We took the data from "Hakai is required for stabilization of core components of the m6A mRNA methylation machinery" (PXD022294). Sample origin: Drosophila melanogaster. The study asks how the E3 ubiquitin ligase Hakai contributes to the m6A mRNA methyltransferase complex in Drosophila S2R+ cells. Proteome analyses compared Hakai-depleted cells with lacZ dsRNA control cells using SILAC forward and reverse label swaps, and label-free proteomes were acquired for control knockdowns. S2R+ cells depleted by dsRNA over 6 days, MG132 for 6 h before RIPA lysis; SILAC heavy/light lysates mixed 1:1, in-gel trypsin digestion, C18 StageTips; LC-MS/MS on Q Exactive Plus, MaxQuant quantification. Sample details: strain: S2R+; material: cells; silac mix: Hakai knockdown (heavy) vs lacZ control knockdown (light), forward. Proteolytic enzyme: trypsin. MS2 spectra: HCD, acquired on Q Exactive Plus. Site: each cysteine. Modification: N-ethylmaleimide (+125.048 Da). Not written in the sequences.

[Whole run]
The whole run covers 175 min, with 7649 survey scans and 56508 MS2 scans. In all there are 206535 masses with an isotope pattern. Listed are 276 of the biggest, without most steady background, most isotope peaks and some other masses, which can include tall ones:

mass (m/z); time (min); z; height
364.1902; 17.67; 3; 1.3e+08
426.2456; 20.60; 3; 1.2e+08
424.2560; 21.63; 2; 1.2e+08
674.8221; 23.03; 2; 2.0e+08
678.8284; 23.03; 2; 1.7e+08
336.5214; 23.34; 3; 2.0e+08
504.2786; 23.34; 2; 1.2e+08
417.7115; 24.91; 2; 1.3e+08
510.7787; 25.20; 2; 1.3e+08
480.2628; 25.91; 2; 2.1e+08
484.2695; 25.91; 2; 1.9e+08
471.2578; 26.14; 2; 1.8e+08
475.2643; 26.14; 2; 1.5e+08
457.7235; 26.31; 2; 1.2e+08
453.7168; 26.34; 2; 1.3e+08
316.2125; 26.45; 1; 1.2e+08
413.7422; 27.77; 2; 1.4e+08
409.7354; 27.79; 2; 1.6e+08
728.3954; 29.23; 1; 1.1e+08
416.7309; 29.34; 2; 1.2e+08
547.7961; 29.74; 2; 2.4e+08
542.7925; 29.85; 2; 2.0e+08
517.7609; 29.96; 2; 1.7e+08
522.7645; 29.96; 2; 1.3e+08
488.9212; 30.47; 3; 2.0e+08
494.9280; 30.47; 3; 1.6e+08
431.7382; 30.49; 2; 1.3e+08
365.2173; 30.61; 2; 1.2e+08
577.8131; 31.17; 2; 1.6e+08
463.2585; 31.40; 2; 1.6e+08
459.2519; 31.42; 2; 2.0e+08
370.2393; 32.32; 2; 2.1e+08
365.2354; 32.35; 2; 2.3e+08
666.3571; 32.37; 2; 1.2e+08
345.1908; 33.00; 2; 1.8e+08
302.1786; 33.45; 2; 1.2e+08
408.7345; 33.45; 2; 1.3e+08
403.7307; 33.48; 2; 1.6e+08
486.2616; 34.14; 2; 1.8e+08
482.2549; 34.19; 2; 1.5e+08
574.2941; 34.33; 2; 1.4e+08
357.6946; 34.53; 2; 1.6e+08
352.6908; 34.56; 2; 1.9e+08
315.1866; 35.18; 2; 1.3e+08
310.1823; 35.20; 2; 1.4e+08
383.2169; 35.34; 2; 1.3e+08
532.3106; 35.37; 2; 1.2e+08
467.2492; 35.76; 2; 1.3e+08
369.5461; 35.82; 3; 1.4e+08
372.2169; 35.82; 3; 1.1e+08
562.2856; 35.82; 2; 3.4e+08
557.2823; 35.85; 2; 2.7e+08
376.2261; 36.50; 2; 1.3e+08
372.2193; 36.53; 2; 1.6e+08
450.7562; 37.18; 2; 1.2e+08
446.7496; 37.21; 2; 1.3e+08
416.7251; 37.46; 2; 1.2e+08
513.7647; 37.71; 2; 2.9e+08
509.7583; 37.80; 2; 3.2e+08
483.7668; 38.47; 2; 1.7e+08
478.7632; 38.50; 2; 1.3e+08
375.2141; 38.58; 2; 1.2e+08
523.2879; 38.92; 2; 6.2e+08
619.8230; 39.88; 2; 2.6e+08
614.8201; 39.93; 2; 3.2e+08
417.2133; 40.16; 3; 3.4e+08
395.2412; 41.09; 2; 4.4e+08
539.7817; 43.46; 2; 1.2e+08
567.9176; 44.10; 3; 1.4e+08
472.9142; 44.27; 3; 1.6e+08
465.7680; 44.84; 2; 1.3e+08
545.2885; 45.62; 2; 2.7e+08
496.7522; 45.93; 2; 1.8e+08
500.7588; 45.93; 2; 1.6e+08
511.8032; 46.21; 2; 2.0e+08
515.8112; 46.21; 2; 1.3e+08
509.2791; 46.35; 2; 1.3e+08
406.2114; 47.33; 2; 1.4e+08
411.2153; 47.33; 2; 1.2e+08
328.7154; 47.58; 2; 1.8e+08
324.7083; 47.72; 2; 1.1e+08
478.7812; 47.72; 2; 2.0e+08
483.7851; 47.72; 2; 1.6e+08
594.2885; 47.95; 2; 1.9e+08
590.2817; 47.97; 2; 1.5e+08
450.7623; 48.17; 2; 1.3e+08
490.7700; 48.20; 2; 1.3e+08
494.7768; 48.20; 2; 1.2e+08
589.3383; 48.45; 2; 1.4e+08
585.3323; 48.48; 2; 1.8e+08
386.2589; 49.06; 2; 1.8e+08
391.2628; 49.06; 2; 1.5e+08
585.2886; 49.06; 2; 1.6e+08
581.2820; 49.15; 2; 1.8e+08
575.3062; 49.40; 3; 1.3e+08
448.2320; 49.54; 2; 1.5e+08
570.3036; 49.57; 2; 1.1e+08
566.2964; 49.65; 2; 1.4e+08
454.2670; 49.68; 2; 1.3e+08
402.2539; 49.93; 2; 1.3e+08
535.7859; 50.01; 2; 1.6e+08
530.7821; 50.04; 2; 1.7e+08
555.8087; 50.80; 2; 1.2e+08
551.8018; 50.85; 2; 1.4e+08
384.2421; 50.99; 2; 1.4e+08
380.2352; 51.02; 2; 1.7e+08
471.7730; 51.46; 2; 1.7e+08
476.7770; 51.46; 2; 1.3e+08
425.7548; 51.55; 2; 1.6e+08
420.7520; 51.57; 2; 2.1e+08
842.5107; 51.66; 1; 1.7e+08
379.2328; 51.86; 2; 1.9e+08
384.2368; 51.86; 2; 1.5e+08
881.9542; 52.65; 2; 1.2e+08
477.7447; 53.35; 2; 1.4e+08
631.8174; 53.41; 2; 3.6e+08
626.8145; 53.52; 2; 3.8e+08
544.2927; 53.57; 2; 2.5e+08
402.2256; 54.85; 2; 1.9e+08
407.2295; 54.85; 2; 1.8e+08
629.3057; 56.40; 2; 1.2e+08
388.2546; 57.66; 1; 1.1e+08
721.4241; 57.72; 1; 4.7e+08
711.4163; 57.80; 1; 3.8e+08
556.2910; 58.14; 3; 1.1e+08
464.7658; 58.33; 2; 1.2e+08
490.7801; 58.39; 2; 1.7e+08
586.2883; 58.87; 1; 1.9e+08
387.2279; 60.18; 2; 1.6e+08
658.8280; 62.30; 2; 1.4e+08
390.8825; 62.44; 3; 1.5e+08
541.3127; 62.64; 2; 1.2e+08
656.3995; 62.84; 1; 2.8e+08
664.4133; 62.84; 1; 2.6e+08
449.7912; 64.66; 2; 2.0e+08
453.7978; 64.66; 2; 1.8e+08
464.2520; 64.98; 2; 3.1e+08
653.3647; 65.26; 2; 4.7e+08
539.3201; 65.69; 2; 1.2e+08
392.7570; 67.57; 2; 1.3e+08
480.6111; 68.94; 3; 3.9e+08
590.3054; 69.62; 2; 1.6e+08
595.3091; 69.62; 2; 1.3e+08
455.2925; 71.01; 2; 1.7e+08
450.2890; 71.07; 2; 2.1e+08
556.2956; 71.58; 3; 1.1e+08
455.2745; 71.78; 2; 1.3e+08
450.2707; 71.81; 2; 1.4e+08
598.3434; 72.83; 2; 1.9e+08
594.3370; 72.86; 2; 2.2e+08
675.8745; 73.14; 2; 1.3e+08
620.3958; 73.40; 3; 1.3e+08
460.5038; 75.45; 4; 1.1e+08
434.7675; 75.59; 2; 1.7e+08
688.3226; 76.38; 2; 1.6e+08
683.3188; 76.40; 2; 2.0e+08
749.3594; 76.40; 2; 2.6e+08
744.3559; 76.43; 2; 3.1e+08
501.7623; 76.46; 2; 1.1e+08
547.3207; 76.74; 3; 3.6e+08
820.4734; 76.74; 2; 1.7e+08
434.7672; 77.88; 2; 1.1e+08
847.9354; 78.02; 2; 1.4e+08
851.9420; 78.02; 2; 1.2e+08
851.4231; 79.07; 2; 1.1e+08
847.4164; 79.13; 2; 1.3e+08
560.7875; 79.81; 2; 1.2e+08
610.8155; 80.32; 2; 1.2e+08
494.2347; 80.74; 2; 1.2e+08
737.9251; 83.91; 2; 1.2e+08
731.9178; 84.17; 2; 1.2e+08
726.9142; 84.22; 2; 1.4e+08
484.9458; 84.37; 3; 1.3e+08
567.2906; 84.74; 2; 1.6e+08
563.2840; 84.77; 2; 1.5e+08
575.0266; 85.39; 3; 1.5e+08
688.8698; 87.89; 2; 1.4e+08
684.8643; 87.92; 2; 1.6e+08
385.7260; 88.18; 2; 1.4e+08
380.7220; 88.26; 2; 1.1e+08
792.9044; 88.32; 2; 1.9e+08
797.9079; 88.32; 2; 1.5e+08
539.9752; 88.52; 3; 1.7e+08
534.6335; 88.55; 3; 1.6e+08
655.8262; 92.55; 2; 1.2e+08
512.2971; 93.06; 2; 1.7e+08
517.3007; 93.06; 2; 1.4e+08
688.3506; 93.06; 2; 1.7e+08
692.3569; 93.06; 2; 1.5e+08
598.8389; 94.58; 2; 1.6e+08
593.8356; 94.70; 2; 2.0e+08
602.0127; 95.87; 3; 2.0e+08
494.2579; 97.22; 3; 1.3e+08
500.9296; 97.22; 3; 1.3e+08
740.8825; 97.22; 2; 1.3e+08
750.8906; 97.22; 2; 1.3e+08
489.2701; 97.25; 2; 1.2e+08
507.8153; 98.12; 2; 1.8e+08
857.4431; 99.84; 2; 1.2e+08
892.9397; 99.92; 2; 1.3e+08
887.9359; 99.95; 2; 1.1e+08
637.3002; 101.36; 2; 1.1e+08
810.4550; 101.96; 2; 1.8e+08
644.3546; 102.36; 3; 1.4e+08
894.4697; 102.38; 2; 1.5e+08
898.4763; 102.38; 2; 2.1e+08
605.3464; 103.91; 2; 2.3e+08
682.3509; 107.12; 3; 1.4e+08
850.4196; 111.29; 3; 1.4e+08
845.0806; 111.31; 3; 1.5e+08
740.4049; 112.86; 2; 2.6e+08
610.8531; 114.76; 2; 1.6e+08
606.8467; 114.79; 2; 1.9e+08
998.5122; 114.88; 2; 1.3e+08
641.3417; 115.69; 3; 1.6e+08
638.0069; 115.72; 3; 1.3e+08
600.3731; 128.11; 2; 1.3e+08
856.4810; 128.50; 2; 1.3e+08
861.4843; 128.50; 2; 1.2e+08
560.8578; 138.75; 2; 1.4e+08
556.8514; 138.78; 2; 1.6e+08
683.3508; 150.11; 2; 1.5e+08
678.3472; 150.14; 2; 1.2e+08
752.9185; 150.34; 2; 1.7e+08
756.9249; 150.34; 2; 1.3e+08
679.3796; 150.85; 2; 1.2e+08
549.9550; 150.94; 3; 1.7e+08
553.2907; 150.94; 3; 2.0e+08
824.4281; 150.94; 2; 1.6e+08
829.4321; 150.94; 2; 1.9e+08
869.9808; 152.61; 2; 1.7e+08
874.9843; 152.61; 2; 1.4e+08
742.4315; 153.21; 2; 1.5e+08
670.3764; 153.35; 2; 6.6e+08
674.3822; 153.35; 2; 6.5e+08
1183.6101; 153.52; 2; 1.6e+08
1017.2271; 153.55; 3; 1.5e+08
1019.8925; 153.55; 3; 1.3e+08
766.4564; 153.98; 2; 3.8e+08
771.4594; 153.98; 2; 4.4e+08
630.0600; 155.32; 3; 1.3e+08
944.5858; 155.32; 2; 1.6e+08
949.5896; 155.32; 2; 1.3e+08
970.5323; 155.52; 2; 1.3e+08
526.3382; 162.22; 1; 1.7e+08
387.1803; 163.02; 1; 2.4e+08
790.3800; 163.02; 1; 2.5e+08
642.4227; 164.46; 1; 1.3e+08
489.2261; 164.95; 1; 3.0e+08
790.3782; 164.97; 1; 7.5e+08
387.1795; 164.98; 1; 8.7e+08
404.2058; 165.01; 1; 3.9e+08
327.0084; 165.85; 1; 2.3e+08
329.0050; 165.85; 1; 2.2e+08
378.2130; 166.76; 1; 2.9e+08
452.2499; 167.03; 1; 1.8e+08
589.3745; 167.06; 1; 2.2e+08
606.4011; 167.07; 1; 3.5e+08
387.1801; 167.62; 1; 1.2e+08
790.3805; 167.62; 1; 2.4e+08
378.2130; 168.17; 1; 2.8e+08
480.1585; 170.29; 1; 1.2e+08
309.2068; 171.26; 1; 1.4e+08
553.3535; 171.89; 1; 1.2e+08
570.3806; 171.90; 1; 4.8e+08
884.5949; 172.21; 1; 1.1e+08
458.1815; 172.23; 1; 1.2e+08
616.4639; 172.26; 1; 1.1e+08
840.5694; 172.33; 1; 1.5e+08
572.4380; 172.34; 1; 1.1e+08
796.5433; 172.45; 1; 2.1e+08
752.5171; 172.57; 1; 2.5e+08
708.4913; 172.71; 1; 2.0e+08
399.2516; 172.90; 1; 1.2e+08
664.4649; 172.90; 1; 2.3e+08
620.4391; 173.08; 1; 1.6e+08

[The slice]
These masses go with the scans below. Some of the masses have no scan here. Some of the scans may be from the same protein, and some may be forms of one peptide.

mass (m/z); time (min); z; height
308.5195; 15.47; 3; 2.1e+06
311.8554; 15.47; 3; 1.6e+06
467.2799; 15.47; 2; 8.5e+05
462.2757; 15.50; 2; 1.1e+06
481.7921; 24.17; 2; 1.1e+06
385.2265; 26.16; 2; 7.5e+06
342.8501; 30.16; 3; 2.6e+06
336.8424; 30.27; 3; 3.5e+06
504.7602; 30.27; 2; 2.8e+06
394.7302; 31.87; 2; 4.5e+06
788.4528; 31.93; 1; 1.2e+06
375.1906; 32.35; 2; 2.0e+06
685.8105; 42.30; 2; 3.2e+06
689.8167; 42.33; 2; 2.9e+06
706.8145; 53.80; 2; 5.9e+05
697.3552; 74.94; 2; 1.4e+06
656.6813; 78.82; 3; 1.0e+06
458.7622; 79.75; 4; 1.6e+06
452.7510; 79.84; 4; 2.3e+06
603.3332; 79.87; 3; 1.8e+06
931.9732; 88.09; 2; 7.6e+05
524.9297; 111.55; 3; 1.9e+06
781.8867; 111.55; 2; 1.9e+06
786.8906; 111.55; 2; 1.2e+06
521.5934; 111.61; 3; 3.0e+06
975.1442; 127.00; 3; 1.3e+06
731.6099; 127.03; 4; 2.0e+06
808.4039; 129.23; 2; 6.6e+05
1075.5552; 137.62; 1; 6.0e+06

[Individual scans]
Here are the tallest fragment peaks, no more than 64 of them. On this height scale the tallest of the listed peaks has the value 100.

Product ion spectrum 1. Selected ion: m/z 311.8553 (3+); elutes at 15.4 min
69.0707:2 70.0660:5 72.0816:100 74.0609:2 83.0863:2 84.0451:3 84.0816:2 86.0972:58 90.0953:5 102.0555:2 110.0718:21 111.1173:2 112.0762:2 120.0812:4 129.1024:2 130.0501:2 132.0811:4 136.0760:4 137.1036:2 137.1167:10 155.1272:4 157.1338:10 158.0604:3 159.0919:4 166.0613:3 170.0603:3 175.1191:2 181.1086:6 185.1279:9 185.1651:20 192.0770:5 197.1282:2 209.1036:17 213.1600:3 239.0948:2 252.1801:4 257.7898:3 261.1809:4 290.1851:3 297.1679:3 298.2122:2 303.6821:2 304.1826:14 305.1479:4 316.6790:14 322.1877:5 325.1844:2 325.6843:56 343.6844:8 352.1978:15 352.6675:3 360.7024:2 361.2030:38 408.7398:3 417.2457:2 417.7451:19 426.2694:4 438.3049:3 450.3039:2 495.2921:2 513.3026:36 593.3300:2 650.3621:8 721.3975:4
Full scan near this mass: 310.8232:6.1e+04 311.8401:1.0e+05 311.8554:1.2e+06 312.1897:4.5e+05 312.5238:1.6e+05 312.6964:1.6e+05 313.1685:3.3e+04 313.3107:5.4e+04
Match: VIAHSQIR[+10.0083]
Posterior probability: 99%
Assigned peaks: Imm-V (72.0816); Imm-L/I (86.0972); y5^2 (325.6843); y6^2 (361.2030); y4 (513.3026); Imm-H (110.0718); a2 (185.1651); y7^2 (417.7451); int. AH (209.1036); y6-H2O^2 (352.1978); y5-H2O^2 (316.6790); y1 (185.1279); y5 (650.3621); int. AH-CO (181.1086); int. IAH (322.1877); y6 (721.3975); y3 (426.2694); y7-H2O^2 (408.7398); Imm-Q-NH3 (84.0451); b2 (213.1600); y2 (298.2122); y4-H2O (495.2921)

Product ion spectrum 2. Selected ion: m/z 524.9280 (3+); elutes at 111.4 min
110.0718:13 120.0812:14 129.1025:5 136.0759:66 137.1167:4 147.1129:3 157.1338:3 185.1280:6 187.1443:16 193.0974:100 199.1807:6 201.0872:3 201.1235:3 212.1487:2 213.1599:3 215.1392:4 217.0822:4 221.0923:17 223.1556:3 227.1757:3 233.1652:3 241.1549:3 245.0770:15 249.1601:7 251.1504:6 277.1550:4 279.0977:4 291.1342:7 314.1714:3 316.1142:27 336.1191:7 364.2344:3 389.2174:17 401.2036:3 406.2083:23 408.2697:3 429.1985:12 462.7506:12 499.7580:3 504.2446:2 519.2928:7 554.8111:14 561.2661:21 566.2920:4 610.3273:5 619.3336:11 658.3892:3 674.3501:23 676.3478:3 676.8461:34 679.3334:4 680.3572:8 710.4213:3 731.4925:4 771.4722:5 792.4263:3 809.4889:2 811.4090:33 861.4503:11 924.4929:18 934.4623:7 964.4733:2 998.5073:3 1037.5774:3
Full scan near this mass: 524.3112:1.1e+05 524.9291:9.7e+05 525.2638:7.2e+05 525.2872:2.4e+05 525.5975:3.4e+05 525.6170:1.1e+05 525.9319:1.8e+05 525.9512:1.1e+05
Match: GYDEAIIHLGDFGR[+10.0083]
Posterior probability: 99%
Assigned peaks: a2 (193.0974); Imm-Y (136.0759); y12^2 (676.8461); y7 (811.4090); int. DEA (316.1142); y6 (674.3501); y7^2 (406.2083); y5 (561.2661); y8 (924.4929); y3 (389.2174); b2 (221.0923); int. DE (245.0770); Imm-F (120.0812); y10^2 (554.8111); Imm-H (110.0718); y8^2 (462.7506); int. DEAI (429.1985); y11^2 (619.3336); b3 (336.1191); y9^2 (519.2928); y1 (185.1280); int. II-CO (199.1807); int. IH (251.1504); y11-H2O^2 (610.3273); int. YD (279.0977); int. DE-CO (217.0822); y9 (1037.5774); int. IIH (364.2344); int. EAI (314.1714); int. II (227.1757); int. EA (201.0872); int. IH-CO (223.1556); y4 (504.2446)

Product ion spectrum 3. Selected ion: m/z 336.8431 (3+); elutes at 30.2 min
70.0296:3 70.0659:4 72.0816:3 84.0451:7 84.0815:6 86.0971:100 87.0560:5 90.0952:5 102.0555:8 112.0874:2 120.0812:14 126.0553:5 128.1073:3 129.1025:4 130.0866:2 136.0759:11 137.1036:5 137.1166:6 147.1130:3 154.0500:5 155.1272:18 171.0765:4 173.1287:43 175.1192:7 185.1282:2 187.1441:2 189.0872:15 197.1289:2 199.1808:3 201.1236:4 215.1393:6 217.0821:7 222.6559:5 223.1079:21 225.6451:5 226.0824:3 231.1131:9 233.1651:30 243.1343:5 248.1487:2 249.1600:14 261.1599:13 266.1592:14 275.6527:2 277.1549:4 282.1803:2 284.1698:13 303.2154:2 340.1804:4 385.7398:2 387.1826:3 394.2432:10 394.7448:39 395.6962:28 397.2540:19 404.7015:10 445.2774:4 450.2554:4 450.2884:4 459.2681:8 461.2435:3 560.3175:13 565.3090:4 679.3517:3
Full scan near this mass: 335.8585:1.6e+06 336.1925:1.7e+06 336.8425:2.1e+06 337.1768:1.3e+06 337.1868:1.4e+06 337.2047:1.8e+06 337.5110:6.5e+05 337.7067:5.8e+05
Match: SIENDFRK
Posterior probability: 99%
Assigned peaks: Imm-L/I (86.0971); a2 (173.1287); y6-H2O^2 (395.6962); Imm-F (120.0812); y6^2 (404.7015); Imm-E (102.0555); Imm-E-H2O (84.0451); Imm-K-NH3 (84.0815); y3^2 (225.6451); Imm-N (87.0560); y4 (565.3090); y5^2 (340.1804); b2 (201.1236); y1-H2O (129.1025); y1 (147.1130); y7^2 (461.2435); y5 (679.3517); Imm-R-NH3 (112.0874); y1-NH3 (130.0866); y2 (303.2154)

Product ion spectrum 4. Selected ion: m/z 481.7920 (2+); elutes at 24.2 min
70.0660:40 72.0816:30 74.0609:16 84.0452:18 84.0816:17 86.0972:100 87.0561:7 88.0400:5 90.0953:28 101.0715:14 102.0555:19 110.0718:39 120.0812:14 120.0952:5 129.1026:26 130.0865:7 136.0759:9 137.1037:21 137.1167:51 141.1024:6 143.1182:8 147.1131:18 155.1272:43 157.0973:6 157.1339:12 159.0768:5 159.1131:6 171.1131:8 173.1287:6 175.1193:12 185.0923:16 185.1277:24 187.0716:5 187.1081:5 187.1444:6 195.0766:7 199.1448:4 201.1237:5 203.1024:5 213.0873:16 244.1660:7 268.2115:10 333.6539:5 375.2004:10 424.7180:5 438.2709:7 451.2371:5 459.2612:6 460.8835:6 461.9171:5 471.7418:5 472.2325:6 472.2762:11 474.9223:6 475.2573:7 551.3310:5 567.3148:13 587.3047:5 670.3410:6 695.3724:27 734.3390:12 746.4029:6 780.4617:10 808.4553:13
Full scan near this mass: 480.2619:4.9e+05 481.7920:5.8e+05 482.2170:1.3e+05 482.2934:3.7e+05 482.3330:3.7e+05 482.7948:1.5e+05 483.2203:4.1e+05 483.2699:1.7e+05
Match: R[+10.0083]SALEQIK[+8.0142]
Posterior probability: 98%
Assigned peaks: Imm-L/I (86.0972); y1-H2O (137.1167); y1 (155.1272); b6 (695.3724); Imm-E (102.0555); Imm-E-H2O (84.0452); Imm-Q (101.0715); b7 (808.4553); b5 (567.3148); y2 (268.2115); a7 (780.4617); b4 (438.2709)

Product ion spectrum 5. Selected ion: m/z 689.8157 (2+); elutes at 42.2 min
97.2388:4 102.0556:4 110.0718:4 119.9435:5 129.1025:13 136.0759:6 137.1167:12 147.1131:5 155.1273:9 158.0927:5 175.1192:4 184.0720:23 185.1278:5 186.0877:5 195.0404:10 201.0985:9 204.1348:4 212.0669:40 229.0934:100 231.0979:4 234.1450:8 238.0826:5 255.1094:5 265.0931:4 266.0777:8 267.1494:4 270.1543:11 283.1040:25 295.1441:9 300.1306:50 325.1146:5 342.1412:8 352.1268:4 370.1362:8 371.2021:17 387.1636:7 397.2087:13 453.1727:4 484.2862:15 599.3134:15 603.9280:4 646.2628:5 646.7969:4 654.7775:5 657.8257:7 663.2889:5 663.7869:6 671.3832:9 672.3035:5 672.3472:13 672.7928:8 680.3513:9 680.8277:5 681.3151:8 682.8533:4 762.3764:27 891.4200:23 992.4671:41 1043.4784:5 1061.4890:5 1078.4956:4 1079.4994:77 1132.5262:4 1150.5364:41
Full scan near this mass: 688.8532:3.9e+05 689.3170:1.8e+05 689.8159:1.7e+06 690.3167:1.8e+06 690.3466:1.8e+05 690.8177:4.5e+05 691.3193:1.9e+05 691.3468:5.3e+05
Match: NNASTEYDLTDK[+8.0142]
Posterior probability: 99%
Assigned peaks: b2 (229.0934); y9 (1079.4994); b3 (300.1306); y8 (992.4671); y10 (1150.5364); b2-NH3 (212.0669); y6 (762.3764); b3-NH3 (283.1040); y7 (891.4200); y3 (371.2021); y5 (599.3134); y4 (484.2862); y1-H2O (137.1167); y2 (270.1543); a2 (201.0985); y1 (155.1273); b4-NH3 (370.1362); b4 (387.1636); Imm-Y (136.0759); int. NA (186.0877); y9-H2O (1061.4890); int. NA-CO (158.0927); Imm-E (102.0556); int. TE (231.0979); y10-H2O (1132.5262)

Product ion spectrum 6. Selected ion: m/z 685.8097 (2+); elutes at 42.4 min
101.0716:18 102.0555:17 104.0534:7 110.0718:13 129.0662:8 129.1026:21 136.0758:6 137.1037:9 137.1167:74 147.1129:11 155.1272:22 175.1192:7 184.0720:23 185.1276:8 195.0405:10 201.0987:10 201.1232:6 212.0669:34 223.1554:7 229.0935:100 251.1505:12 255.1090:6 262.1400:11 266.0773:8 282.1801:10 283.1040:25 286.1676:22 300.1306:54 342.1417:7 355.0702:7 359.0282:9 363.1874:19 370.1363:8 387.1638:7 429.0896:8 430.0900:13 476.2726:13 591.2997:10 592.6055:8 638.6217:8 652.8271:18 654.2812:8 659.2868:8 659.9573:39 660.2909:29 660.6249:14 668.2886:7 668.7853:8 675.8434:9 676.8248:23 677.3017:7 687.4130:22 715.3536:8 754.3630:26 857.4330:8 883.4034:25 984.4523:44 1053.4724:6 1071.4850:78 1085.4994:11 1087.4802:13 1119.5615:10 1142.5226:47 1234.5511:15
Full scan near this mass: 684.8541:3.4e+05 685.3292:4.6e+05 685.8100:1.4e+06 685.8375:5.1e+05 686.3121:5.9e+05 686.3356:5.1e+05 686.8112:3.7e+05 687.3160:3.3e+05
Relative to scan 5, the neutral mass is about 8.01 Da lighter. Shared peaks include scan 5's b2, b3 and b4. Shifted by that mass: that scan's y1 to 147.1129, y2 to 262.1400, y3 to 363.1874, y4 to 476.2726, y5 to 591.2997.
Match: NNASTEYDLTDK
Posterior probability: 99%
Assigned peaks: b2 (229.0935); y9 (1071.4850); b3 (300.1306); y10 (1142.5226); y8 (984.4523); b2-NH3 (212.0669); y6 (754.3630); b3-NH3 (283.1040); y7 (883.4034); y1-H2O (129.1026); y3 (363.1874); Imm-E (102.0555); y4 (476.2726); y2 (262.1400); y1 (147.1129); y5 (591.2997); a2 (201.0987); b4-NH3 (370.1363); b4 (387.1638); Imm-Y (136.0758); y9-H2O (1053.4724)

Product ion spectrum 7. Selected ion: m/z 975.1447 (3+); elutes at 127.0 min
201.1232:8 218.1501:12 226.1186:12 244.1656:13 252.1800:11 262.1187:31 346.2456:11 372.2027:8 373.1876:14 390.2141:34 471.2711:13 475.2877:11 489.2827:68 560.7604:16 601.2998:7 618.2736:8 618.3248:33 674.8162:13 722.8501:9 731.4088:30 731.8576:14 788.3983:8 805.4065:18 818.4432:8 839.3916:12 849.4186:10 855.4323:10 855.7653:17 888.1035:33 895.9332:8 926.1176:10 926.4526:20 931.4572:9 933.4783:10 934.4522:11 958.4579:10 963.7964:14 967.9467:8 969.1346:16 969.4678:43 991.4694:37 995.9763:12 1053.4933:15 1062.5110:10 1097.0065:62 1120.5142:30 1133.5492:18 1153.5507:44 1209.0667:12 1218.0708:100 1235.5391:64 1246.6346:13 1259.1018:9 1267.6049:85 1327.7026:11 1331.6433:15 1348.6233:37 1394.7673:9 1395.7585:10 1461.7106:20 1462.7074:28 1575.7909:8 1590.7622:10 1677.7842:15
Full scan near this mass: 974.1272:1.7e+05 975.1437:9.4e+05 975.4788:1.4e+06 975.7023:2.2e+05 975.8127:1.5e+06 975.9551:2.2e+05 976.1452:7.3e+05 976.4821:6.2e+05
Match: FNKVEISDEALSELLDEGENSEEKAK
Posterior probability: 99%
Assigned peaks: y22^2 (1218.0708); y23^2 (1267.6049); b4 (489.2827); y11 (1235.5391); y20^2 (1097.0065); y21^2 (1153.5507); precursor-NH3^3 (969.4678); y9 (991.4694); y12 (1348.6233); b3 (390.2141); y24^3 (888.1035); b5 (618.3248); b2 (262.1187); y10 (1120.5142); b6 (731.4088); b13 (1462.7074); y13 (1461.7106); y25^3 M+1 (926.4526); b10 (1133.5492); y7 (805.4065); precursor-H2O^3 (969.1346); y10^2 (560.7604); y15 (1677.7842); y19^2 (1053.4933); y24^2 (1331.6433); b3-NH3 (373.1876); b13^2 (731.8576); y12^2 (674.8162); b11 (1246.6346); b4-H2O (471.2711); y15^2 (839.3916); y2 (218.1501); y22-H2O^2 (1209.0667); y18^2 (995.9763); y4 (475.2877); y3 (346.2456); y8 (934.4522); y14 (1590.7622); b17-NH3^2 (958.4579); y25^3 (926.1176); b9 (1062.5110); b13-H2O^2 (722.8501); y17^2 (931.4572); y23-NH3^2 (1259.1018); y11^2 (618.2736); y2-NH3 (201.1232); b14 (1575.7909); b7 (818.4432); b14^2 (788.3983); b3-H2O (372.2027); y16^2 (895.9332); b5-NH3 (601.2998)

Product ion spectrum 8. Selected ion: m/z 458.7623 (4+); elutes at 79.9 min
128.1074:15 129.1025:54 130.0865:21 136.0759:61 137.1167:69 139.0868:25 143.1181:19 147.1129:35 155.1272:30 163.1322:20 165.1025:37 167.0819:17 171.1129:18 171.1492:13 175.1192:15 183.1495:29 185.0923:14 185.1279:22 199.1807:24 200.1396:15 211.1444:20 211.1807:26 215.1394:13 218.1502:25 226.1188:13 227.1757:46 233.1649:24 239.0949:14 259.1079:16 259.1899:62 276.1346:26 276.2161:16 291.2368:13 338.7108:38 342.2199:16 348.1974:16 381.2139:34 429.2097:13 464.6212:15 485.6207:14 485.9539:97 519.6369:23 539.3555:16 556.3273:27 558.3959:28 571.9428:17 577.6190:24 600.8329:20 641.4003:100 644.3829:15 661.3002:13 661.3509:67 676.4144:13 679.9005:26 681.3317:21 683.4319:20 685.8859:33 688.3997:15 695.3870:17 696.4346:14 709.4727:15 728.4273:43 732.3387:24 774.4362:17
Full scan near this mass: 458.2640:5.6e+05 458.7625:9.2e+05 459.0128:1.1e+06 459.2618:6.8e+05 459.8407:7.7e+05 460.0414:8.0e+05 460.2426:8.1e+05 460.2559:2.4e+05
Match: FQTPADK[+8.0142]LAFM[+15.9949]GPLK[+8.0142]K[+8.0142]
Posterior probability: 80%
Assigned peaks: y13^3 (485.9539); y1-H2O (137.1167); y13^2 (728.4273); y1 (155.1272); y5 (558.3959); b2 (276.1346); y12^2 (679.9005); y14^3 (519.6369); b2-NH3 (259.1079); y11^2 (644.3829); y6-NH3 (688.3997); y2 (291.2368)

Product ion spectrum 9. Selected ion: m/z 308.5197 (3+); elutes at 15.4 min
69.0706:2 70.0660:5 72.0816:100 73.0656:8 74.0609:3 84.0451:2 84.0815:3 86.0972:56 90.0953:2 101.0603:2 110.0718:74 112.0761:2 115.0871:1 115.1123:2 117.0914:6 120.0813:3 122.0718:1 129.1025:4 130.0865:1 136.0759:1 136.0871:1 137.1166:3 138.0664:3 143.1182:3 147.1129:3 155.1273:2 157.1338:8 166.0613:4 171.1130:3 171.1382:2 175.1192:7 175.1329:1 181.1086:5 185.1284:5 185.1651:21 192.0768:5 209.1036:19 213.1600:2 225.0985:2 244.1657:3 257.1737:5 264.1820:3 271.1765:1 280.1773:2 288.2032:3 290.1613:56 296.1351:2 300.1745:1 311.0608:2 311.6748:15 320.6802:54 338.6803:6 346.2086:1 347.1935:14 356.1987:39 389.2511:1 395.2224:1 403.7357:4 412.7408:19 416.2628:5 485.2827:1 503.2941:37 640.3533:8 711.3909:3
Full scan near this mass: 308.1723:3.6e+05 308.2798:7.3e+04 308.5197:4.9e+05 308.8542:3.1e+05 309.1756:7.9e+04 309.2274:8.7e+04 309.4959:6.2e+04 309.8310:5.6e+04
Relative to scan 1, the neutral mass is about 10.01 Da lighter. The peaks in common include scan 1's b2. Moved by the same mass: scan 1's y1 to 175.1192, y2 to 288.2032, y3 to 416.2628, y4 to 503.2941, y5 to 640.3533.
Match: VIAHSQIR
Posterior probability: 99%
Assigned peaks: Imm-V (72.0816); Imm-H (110.0718); Imm-L/I (86.0972); y5^2 (320.6802); y6^2 (356.1987); y4 (503.2941); a2 (185.1651); int. AH (209.1036); y7^2 (412.7408); y5-H2O^2 (311.6748); y6-H2O^2 (347.1935); y5 (640.3533); int. IA-CO (157.1338); y1 (175.1192); int. AH-CO (181.1086); int. IA (185.1284); y3 (416.2628); y7-H2O^2 (403.7357); y6 (711.3909); y2 (288.2032); Imm-Q-NH3 (84.0451); b2 (213.1600); int. HS (225.0985); int. AHS (296.1351); y2-NH3 (271.1765); y4-H2O (485.2827)

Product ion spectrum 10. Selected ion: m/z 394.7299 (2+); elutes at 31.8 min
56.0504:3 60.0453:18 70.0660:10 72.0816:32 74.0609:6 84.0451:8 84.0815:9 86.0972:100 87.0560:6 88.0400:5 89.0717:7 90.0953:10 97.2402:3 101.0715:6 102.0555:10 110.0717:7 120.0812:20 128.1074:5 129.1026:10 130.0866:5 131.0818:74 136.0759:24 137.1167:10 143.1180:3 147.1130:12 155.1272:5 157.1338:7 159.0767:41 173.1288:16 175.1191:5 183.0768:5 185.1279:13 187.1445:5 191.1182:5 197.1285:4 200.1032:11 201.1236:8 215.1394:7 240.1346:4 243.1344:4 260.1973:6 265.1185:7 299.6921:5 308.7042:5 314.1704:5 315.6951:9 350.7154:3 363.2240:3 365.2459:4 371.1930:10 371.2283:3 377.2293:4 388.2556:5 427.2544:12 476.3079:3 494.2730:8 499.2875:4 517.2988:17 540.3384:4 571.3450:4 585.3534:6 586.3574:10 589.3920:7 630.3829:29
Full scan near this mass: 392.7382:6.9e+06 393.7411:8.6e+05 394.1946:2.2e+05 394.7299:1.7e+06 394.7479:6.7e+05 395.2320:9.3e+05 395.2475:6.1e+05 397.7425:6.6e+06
Match: SALEQIK
Posterior probability: 99%
Assigned peaks: Imm-L/I (86.0972); a2 (131.0818); b2 (159.0767); y5 (630.3829); a1 (60.0453); y4 (517.2988); int. AL (185.1279); y1 (147.1130); y1-H2O (129.1026); Imm-E (102.0555); int. LEQ (371.1930); y5^2 (315.6951); Imm-K-NH3 (84.0815); Imm-E-H2O (84.0451); int. AL-CO (157.1338); int. LE-CO (215.1394); y2 (260.1973); Imm-Q (101.0715); y1-NH3 (130.0866); y3 (388.2556); int. ALE (314.1704); y4-H2O (499.2875); int. LE (243.1344); y3-NH3 (371.2283)

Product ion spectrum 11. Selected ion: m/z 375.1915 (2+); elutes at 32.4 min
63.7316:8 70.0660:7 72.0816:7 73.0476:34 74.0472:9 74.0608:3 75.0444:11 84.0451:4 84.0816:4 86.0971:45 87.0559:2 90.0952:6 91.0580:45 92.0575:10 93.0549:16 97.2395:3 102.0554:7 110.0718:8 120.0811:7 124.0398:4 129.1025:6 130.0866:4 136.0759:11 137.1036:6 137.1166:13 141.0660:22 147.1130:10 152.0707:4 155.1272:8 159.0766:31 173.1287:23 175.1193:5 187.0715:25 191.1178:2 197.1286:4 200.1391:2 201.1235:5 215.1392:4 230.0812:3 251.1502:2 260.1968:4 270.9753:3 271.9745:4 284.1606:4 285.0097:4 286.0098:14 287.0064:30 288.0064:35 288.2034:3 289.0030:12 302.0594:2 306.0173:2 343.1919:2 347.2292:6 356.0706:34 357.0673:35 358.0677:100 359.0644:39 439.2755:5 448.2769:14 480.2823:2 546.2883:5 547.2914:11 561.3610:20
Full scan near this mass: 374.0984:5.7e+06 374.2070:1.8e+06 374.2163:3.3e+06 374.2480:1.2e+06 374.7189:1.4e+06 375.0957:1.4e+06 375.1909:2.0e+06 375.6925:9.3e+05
Match: unknown

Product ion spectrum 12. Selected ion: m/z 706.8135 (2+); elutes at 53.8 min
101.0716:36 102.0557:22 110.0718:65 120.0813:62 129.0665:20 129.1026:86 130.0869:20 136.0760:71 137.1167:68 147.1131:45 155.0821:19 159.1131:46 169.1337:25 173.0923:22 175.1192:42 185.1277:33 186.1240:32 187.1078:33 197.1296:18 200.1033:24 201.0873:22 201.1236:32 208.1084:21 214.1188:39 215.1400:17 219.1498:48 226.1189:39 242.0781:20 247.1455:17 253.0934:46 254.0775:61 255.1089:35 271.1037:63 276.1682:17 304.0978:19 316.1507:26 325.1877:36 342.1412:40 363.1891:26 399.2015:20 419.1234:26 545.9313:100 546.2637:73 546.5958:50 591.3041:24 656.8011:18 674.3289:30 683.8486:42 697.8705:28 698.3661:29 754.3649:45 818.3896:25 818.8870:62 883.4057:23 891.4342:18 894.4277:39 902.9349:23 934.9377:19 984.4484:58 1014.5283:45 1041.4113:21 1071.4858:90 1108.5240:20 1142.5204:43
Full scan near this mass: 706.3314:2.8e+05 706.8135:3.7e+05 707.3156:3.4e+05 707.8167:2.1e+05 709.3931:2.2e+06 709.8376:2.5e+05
Compared with scan 6, this peptide measures about 42.01 Da heavier. Shared peaks include scan 6's y1, y3, y5, y6, y7, y8, y9 and y10. Moved by the same mass: that scan's b2 to 271.1037, b3 to 342.1412.
Match: [+42.0106]-NNASTEYDLTDK
Posterior probability: 80%
Assigned peaks: y9 (1071.4858); y1-H2O (129.1026); Imm-Y (136.0760); b2 (271.1037); b2-NH3 (254.0775); y8 (984.4484); b2-H2O (253.0934); y6 (754.3649); y1 (147.1131); y10 (1142.5204); b3 (342.1412); y3 (363.1891); y5 (591.3041); y7 (883.4057); Imm-E (102.0557); y1-NH3 (130.0869); a1 (129.0665)

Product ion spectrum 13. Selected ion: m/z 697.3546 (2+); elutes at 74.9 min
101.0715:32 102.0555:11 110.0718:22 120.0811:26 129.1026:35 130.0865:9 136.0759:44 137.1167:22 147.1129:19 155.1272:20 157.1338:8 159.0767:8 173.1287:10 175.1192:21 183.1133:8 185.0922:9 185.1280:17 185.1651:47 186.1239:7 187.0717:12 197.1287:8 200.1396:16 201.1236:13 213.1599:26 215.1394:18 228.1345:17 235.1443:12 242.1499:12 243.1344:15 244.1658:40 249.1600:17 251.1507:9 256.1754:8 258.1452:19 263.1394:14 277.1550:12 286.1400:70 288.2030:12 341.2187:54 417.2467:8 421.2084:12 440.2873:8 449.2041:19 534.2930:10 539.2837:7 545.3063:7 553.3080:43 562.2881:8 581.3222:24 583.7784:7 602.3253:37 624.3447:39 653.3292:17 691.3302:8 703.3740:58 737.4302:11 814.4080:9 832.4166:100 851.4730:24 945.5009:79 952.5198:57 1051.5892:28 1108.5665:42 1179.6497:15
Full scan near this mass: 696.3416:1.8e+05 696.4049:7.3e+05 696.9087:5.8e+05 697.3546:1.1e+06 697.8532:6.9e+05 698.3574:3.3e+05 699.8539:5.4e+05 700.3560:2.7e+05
Match: ADVYLETGQELR
Posterior probability: 99%
Assigned peaks: y7 (832.4166); y8 (945.5009); b3 (286.1400); y6 (703.3740); Imm-Y (136.0759); y9 (1108.5665); y5 (602.3253); Imm-Q (101.0715); y1 (175.1192); b4 (449.2041); a3 (258.1452); b2 (187.0717); a4 (421.2084); y2 (288.2030); Imm-E (102.0555); a5 (534.2930); y7-H2O (814.4080); b5 (562.2881); y3 (417.2467); a2 (159.0767); b6 (691.3302); y4 (545.3063)

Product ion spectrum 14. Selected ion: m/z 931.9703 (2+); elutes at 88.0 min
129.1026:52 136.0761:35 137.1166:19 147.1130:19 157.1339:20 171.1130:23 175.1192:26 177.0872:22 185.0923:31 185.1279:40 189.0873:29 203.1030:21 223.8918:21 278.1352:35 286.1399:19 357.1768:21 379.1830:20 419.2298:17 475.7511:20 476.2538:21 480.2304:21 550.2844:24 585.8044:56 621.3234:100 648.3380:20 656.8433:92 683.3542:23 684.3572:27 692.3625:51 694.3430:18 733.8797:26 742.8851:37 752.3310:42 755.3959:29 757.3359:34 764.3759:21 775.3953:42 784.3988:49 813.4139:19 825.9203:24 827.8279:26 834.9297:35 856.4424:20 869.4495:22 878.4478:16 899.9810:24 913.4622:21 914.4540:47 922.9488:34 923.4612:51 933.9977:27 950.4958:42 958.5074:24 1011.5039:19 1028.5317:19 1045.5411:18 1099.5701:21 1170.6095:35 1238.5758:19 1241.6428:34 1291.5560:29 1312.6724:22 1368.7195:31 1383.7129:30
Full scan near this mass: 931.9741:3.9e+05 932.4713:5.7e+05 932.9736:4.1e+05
Match: unknown

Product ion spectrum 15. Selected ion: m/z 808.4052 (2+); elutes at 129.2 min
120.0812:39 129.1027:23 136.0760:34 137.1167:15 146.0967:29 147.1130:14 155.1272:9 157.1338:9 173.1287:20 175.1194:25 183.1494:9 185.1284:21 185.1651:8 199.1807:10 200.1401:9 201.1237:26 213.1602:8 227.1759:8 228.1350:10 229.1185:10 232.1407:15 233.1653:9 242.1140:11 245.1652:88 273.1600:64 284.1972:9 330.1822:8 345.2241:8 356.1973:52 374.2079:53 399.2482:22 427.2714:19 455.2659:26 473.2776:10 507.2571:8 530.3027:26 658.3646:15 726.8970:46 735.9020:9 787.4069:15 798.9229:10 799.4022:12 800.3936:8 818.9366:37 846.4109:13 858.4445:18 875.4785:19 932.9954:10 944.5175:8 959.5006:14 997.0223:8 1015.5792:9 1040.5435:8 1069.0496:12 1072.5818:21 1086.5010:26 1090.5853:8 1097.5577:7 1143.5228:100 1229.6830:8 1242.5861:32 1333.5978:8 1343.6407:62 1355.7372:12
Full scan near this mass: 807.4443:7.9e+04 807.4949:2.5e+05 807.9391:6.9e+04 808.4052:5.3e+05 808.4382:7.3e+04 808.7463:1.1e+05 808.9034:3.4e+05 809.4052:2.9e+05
Match: no reliable match

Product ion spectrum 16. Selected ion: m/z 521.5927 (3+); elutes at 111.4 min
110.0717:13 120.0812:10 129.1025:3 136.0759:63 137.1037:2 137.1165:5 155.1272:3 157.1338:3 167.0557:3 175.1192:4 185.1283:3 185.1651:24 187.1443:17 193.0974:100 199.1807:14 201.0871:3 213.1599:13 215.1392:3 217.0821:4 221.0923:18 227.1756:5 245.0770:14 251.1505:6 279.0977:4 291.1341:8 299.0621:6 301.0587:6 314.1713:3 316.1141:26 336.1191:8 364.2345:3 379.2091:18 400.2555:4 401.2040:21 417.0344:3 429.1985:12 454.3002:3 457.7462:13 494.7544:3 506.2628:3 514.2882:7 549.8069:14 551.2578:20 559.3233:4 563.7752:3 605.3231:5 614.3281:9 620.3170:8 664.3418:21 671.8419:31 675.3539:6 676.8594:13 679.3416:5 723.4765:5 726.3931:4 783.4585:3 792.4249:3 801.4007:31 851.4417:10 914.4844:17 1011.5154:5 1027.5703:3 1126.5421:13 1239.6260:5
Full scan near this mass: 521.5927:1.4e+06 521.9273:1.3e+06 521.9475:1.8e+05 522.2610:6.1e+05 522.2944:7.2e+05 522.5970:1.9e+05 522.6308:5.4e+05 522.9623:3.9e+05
Compared with scan 2, the neutral mass is about 10.01 Da lighter. Shared peaks include that scan's b2 and b3. Shifted by that mass: that scan's y1 to 175.1192, y3 to 379.2091, y5 to 551.2578, y6 to 664.3418, y7 to 801.4007.
Match: GYDEAIIHLGDFGR
Posterior probability: 99%
Assigned peaks: a2 (193.0974); Imm-Y (136.0759); y12^2 (671.8419); y7 (801.4007); int. DEA (316.1141); y6 (664.3418); y7^2 (401.2040); y5 (551.2578); y3 (379.2091); b2 (221.0923); y8 (914.4844); int. DE (245.0770); int. II-CO (199.1807); y10^2 (549.8069); y8^2 (457.7462); Imm-H (110.0717); int. DEAI (429.1985); Imm-F (120.0812); y11^2 (614.3281); b3 (336.1191); y9^2 (514.2882); int. IH (251.1505); y11-H2O^2 (605.3231); int. II (227.1756); int. DE-CO (217.0821); y1 (175.1192); int. YD (279.0977); int. IIH (364.2345); int. AI (185.1283); int. AI-CO (157.1338); y9 (1027.5703); int. EA (201.0871); int. EAI (314.1713)

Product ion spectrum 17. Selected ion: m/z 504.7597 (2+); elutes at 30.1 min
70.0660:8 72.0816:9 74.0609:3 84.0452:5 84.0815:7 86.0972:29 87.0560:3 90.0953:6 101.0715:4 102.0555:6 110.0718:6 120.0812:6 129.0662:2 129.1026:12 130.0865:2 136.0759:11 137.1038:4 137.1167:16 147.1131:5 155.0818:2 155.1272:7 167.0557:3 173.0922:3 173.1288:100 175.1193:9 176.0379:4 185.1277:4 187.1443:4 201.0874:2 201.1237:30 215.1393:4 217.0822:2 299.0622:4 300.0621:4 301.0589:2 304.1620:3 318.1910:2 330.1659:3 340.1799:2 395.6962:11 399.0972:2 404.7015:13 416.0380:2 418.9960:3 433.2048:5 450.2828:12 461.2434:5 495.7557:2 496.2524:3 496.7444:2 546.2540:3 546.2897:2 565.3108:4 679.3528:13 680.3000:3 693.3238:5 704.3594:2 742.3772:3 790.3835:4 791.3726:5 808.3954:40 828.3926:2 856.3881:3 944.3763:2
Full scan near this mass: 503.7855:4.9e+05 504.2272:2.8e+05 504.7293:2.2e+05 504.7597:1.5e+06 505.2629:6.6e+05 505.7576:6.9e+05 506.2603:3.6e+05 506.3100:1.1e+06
The same neutral mass as scan 3, in a different charge state and at about the same time. Shared peaks include scan 3's b2, y1, y4, y5, y5^2, y6^2 and y7^2.
Match: SIENDFRK
Posterior probability: 99%
Assigned peaks: a2 (173.1288); y6 (808.3954); b2 (201.1237); Imm-L/I (86.0972); y5 (679.3528); y6^2 (404.7015); y3 (450.2828); y1-H2O (129.1026); y6-H2O^2 (395.6962); Imm-K-NH3 (84.0815); Imm-F (120.0812); Imm-E (102.0555); y6-NH3 (791.3726); y1 (147.1131); y7^2 (461.2434); Imm-E-H2O (84.0452); y4 (565.3108); y6-H2O (790.3835); Imm-N (87.0560); b3 (330.1659); y5^2 (340.1799); y1-NH3 (130.0865); precursor-H2O^2 (495.7557)

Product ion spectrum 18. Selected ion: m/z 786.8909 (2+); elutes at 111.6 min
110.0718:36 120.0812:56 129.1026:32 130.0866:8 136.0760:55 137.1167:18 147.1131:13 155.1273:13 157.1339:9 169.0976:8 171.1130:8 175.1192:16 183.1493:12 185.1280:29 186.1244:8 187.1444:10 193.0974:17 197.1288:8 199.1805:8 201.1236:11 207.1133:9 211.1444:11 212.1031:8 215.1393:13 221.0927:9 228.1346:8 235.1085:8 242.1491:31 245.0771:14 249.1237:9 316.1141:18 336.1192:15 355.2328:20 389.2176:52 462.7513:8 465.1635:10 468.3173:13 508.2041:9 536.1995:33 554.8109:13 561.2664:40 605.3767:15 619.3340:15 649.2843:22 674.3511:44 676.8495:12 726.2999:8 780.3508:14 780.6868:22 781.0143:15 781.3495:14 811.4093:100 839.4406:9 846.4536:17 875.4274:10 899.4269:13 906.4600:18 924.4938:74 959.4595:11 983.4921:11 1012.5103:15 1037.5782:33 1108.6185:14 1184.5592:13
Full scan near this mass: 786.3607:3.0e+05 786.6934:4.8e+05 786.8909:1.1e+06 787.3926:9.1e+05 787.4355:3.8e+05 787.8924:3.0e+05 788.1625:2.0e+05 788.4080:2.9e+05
The same neutral mass as scan 2, in a different charge state and at about the same time. Recurring here: that scan's y6, y7, y8, y8^2, y9, y10^2, y11^2 and y12^2.
Match: GYDEAIIHLGDFGR[+10.0083]
Posterior probability: 99%
Assigned peaks: y7 (811.4093); y8 (924.4938); Imm-F (120.0812); Imm-Y (136.0760); y3 (389.2176); y6 (674.3511); y5 (561.2664); Imm-H (110.0718); b5 (536.1995); y9 (1037.5782); y2 (242.1491); y1 (185.1280); b6 (649.2843); int. DEA (316.1141); a2 (193.0974); b9 (1012.5103); b3 (336.1192); y11^2 (619.3340); int. DE (245.0771); y10 (1108.6185); b11 (1184.5592); b8 (899.4269); y10^2 (554.8109); y12^2 (676.8495); b4 (465.1635); a5 (508.2041); b2 (221.0927); y8^2 (462.7513); int. LG (171.1130)

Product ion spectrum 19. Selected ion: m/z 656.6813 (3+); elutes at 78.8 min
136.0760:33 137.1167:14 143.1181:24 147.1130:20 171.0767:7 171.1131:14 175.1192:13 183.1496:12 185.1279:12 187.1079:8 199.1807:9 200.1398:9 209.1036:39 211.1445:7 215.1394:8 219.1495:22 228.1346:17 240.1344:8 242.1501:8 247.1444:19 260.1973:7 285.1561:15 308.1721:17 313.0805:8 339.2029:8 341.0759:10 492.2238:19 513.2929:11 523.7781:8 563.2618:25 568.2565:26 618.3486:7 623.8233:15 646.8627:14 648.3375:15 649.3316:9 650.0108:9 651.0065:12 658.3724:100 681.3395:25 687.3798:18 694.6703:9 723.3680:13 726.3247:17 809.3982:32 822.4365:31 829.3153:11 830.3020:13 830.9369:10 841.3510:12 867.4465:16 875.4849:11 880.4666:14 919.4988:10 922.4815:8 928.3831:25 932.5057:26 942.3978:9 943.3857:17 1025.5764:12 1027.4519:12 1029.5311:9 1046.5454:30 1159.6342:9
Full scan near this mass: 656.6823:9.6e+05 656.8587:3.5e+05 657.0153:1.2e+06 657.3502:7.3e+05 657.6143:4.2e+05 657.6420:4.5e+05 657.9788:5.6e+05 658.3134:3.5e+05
Match: AHVMEIQLNGGSIEDKVK
Posterior probability: 99%
Assigned peaks: b2 (209.1036); b7 (809.3982); y10 (1046.5454); y9 (932.5057); b5 (568.2565); b6 (681.3395); y1 (147.1130); b3 (308.1721); int. LNG (285.1561); y16^2 (880.4666); precursor-NH3^3 (651.0065); y8 (875.4849); y15^2 (830.9369); y11 (1159.6342); y10-NH3 (1029.5311); y10^2 (523.7781); b8 (922.4815); y5 (618.3486)

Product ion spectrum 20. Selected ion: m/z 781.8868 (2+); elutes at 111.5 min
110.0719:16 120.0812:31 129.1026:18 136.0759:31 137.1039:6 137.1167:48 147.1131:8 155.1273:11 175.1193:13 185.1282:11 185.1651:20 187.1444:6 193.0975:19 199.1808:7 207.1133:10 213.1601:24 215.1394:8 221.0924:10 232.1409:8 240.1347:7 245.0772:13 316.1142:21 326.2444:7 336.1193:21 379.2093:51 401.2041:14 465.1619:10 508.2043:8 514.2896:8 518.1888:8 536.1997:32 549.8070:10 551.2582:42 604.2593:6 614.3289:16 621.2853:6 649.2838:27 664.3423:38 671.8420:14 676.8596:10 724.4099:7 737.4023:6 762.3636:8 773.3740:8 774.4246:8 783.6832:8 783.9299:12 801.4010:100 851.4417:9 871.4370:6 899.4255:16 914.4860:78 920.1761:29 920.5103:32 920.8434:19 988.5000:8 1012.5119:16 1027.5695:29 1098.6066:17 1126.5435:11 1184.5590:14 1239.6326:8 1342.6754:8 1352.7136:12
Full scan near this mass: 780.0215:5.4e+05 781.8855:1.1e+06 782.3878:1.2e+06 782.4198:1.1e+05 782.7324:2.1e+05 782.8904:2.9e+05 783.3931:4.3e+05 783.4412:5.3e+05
Same neutral mass as scan 16, at another charge and at about the same time. The peaks in common include that scan's y7, y7^2, y8, y9, y9^2, y10^2, y11^2 and y12^2.
Match: GYDEAIIHLGDFGR
Posterior probability: 99%
Assigned peaks: y7 (801.4010); y8 (914.4860); y3 (379.2093); y5 (551.2582); y6 (664.3423); b5 (536.1997); Imm-Y (136.0759); Imm-F (120.0812); y9 (1027.5695); b6 (649.2838); int. DEA (316.1142); b3 (336.1193); a2 (193.0975); y10 (1098.6066); b9 (1012.5119); y11^2 (614.3289); b8 (899.4255); Imm-H (110.0719); b11 (1184.5590); y12^2 (671.8420); y7^2 (401.2041); int. DE (245.0772); y1 (175.1193); int. AI (185.1282); b2 (221.0924); y10^2 (549.8070); b4 (465.1619); y9^2 (514.2896); b5-H2O (518.1888); a5 (508.2043); b7 (762.3636); precursor-NH3^2 (773.3740); y2 (232.1409); y12 (1342.6754); a6 (621.2853); a8 (871.4370)

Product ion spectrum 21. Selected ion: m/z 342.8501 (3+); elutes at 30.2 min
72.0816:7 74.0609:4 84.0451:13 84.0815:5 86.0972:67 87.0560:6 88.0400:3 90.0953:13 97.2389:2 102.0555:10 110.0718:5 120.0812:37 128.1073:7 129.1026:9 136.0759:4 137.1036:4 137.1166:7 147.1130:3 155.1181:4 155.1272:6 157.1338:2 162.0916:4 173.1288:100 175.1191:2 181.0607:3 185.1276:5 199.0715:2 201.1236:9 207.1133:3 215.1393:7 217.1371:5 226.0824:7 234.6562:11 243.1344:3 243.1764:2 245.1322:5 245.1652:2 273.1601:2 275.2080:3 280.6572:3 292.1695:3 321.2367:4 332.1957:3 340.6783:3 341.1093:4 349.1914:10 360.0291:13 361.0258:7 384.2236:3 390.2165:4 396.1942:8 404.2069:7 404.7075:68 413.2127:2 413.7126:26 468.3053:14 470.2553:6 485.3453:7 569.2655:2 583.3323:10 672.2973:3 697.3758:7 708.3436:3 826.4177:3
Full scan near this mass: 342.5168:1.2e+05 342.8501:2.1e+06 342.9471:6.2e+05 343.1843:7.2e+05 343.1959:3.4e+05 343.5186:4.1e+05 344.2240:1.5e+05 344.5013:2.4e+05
Compared with scan 3, the neutral mass is about 18.02 Da heavier. The peaks in common include scan 3's b2. Moved by the same mass, divided by the ion's charge: scan 3's y2 to 321.2367, y3^2 to 234.6562, y4 to 583.3323, y5 to 697.3758, y5^2 to 349.1914.
Match: SIENDFR[+10.0083]K[+8.0142]
Posterior probability: 99%
Assigned peaks: a2 (173.1288); y6-H2O^2 (404.7075); Imm-L/I (86.0972); Imm-F (120.0812); y6^2 (413.7126); y3 (468.3053); Imm-E-H2O (84.0451); y3^2 (234.6562); Imm-E (102.0555); y5^2 (349.1914); y4 (583.3323); b2 (201.1236); y1-H2O (137.1166); y5 (697.3758); int. IE-CO (215.1393); Imm-N (87.0560); y7^2 (470.2553); y1 (155.1272); y2 (321.2367); y4^2 (292.1695); int. IE (243.1344); y6 (826.4177); y5-NH3^2 (340.6783); Imm-D (88.0400)

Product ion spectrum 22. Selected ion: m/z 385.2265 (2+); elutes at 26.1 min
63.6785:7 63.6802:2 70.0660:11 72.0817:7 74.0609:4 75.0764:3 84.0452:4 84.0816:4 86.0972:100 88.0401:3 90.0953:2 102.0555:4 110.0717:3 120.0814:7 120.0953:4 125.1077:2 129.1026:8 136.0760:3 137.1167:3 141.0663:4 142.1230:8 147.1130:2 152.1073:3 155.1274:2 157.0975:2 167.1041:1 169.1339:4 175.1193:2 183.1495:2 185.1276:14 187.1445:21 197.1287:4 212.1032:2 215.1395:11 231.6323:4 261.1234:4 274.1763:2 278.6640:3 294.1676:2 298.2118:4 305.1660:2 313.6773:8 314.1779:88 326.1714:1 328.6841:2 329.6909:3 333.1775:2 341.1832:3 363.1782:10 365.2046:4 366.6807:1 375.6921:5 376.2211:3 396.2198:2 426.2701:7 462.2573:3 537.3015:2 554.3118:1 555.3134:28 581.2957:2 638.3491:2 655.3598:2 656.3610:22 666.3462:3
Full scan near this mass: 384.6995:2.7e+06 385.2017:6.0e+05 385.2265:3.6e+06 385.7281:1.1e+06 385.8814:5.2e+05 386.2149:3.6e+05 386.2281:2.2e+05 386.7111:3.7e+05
Match: ITEAGLR[+10.0083]
Posterior probability: 99%
Assigned peaks: Imm-L/I (86.0972); y5 (555.3134); y6 (656.3610); a2 (187.1445); y1 (185.1276); b2 (215.1395); y4 (426.2701); Imm-E (102.0555); b2-H2O (197.1287); Imm-T (74.0609); y2 (298.2118); Imm-E-H2O (84.0452); precursor-H2O^2 (376.2211); y6^2 (328.6841); y5-H2O (537.3015); y6-H2O (638.3491); b3-H2O (326.1714)

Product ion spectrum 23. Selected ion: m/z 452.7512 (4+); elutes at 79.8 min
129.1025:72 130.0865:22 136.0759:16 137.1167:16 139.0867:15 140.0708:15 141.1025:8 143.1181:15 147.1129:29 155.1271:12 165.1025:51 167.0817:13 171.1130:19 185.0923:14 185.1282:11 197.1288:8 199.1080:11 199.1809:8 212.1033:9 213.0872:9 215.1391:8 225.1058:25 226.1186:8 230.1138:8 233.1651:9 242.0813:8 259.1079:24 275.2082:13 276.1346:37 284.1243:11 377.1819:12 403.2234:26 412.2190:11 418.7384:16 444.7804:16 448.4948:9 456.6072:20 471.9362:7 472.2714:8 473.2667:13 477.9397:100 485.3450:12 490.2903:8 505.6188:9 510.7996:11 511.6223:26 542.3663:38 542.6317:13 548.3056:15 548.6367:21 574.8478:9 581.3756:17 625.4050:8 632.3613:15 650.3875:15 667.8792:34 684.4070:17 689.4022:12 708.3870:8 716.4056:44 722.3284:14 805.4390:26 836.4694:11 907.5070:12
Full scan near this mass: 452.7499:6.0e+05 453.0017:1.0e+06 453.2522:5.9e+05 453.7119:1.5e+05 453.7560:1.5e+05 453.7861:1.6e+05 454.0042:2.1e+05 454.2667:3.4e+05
Match: FQTPADKLAFM[+15.9949]GPLKK
Posterior probability: 99%
Assigned peaks: y13^3 (477.9397); y1-H2O (129.1025); y13^2 (716.4056); y5 (542.3663); b2 (276.1346); y12^2 (667.8792); y1 (147.1129); y14^3 (511.6223); b2-NH3 (259.1079); y1-NH3 (130.0865); int. TP-CO (171.1130); y13-CH4SO^2 (684.4070); y7^2 (418.7384); y11^2 (632.3613); y2 (275.2082); y8 (907.5070); y6 (689.4022); y4 (485.3450); b3 (377.1819); int. TP (199.1080); int. PAD (284.1243); int. LA (185.1282); y9^2 (510.7996); int. PADK (412.2190); y7 (836.4694); y10^2 (574.8478); int. QT-H2O (212.1033); precursor-NH3^4 (448.4948); y6-CH4SO (625.4050); int. QT (230.1138)

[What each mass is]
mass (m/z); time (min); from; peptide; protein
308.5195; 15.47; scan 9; VIAHSQIR; RpL3
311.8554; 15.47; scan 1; VIAHSQIR[+10.0083]; RpL3
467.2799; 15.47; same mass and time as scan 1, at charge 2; VIAHSQIR[+10.0083]; RpL3
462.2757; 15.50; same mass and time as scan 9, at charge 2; VIAHSQIR; RpL3
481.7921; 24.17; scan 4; R[+10.0083]SALEQIK[+8.0142]; RpL3
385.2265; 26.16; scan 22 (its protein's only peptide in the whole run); ITEAGLR[+10.0083]; CCKLR-17D1 (rests on one peptide)
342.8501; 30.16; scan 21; SIENDFR[+10.0083]K[+8.0142]; RpL3
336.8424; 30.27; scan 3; SIENDFRK; RpL3
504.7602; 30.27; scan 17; SIENDFRK; RpL3
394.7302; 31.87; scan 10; SALEQIK; RpL3
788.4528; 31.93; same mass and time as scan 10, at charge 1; SALEQIK; RpL3
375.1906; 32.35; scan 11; no label; -
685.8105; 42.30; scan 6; NNASTEYDLTDK; RpL3
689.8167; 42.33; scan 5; NNASTEYDLTDK[+8.0142]; RpL3
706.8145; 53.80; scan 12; [+42.0106]-NNASTEYDLTDK (uncertain); RpL3, if the peptide is right
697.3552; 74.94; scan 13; ADVYLETGQELR; Orct2
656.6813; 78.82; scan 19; AHVMEIQLNGGSIEDKVK; RpL3
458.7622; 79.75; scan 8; FQTPADK[+8.0142]LAFM[+15.9949]GPLK[+8.0142]K[+8.0142] (uncertain); RpL3, if the peptide is right
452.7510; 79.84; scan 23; FQTPADKLAFM[+15.9949]GPLKK; RpL3
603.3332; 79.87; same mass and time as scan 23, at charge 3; FQTPADKLAFM[+15.9949]GPLKK; RpL3
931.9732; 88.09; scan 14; no label; -
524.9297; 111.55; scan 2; GYDEAIIHLGDFGR[+10.0083]; Orct2
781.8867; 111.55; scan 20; GYDEAIIHLGDFGR; Orct2
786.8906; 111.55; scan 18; GYDEAIIHLGDFGR[+10.0083]; Orct2
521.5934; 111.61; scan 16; GYDEAIIHLGDFGR; Orct2
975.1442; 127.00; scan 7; FNKVEISDEALSELLDEGENSEEKAK; Orct2
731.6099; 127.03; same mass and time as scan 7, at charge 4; FNKVEISDEALSELLDEGENSEEKAK; Orct2
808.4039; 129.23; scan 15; no label; -
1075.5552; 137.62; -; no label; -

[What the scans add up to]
- Scans 1, 3, 4, 5, 6, 9, 10, 17, 19, 21 and 23: 7 peptides of Large ribosomal subunit protein uL3 (RpL3, O16797). These scans cover residues 145-152, 162-169, 178-195, 301-312, 357-364 and 379-394 of its 416 residues. Scans 8 and 12 may belong here too.
- Scans 2, 7, 13, 16, 18 and 20: 3 peptides of Organic cation transporter-like protein (Orct2, Q95R48). These scans cover residues 2-15, 290-315 and 533-544 of its 567 residues.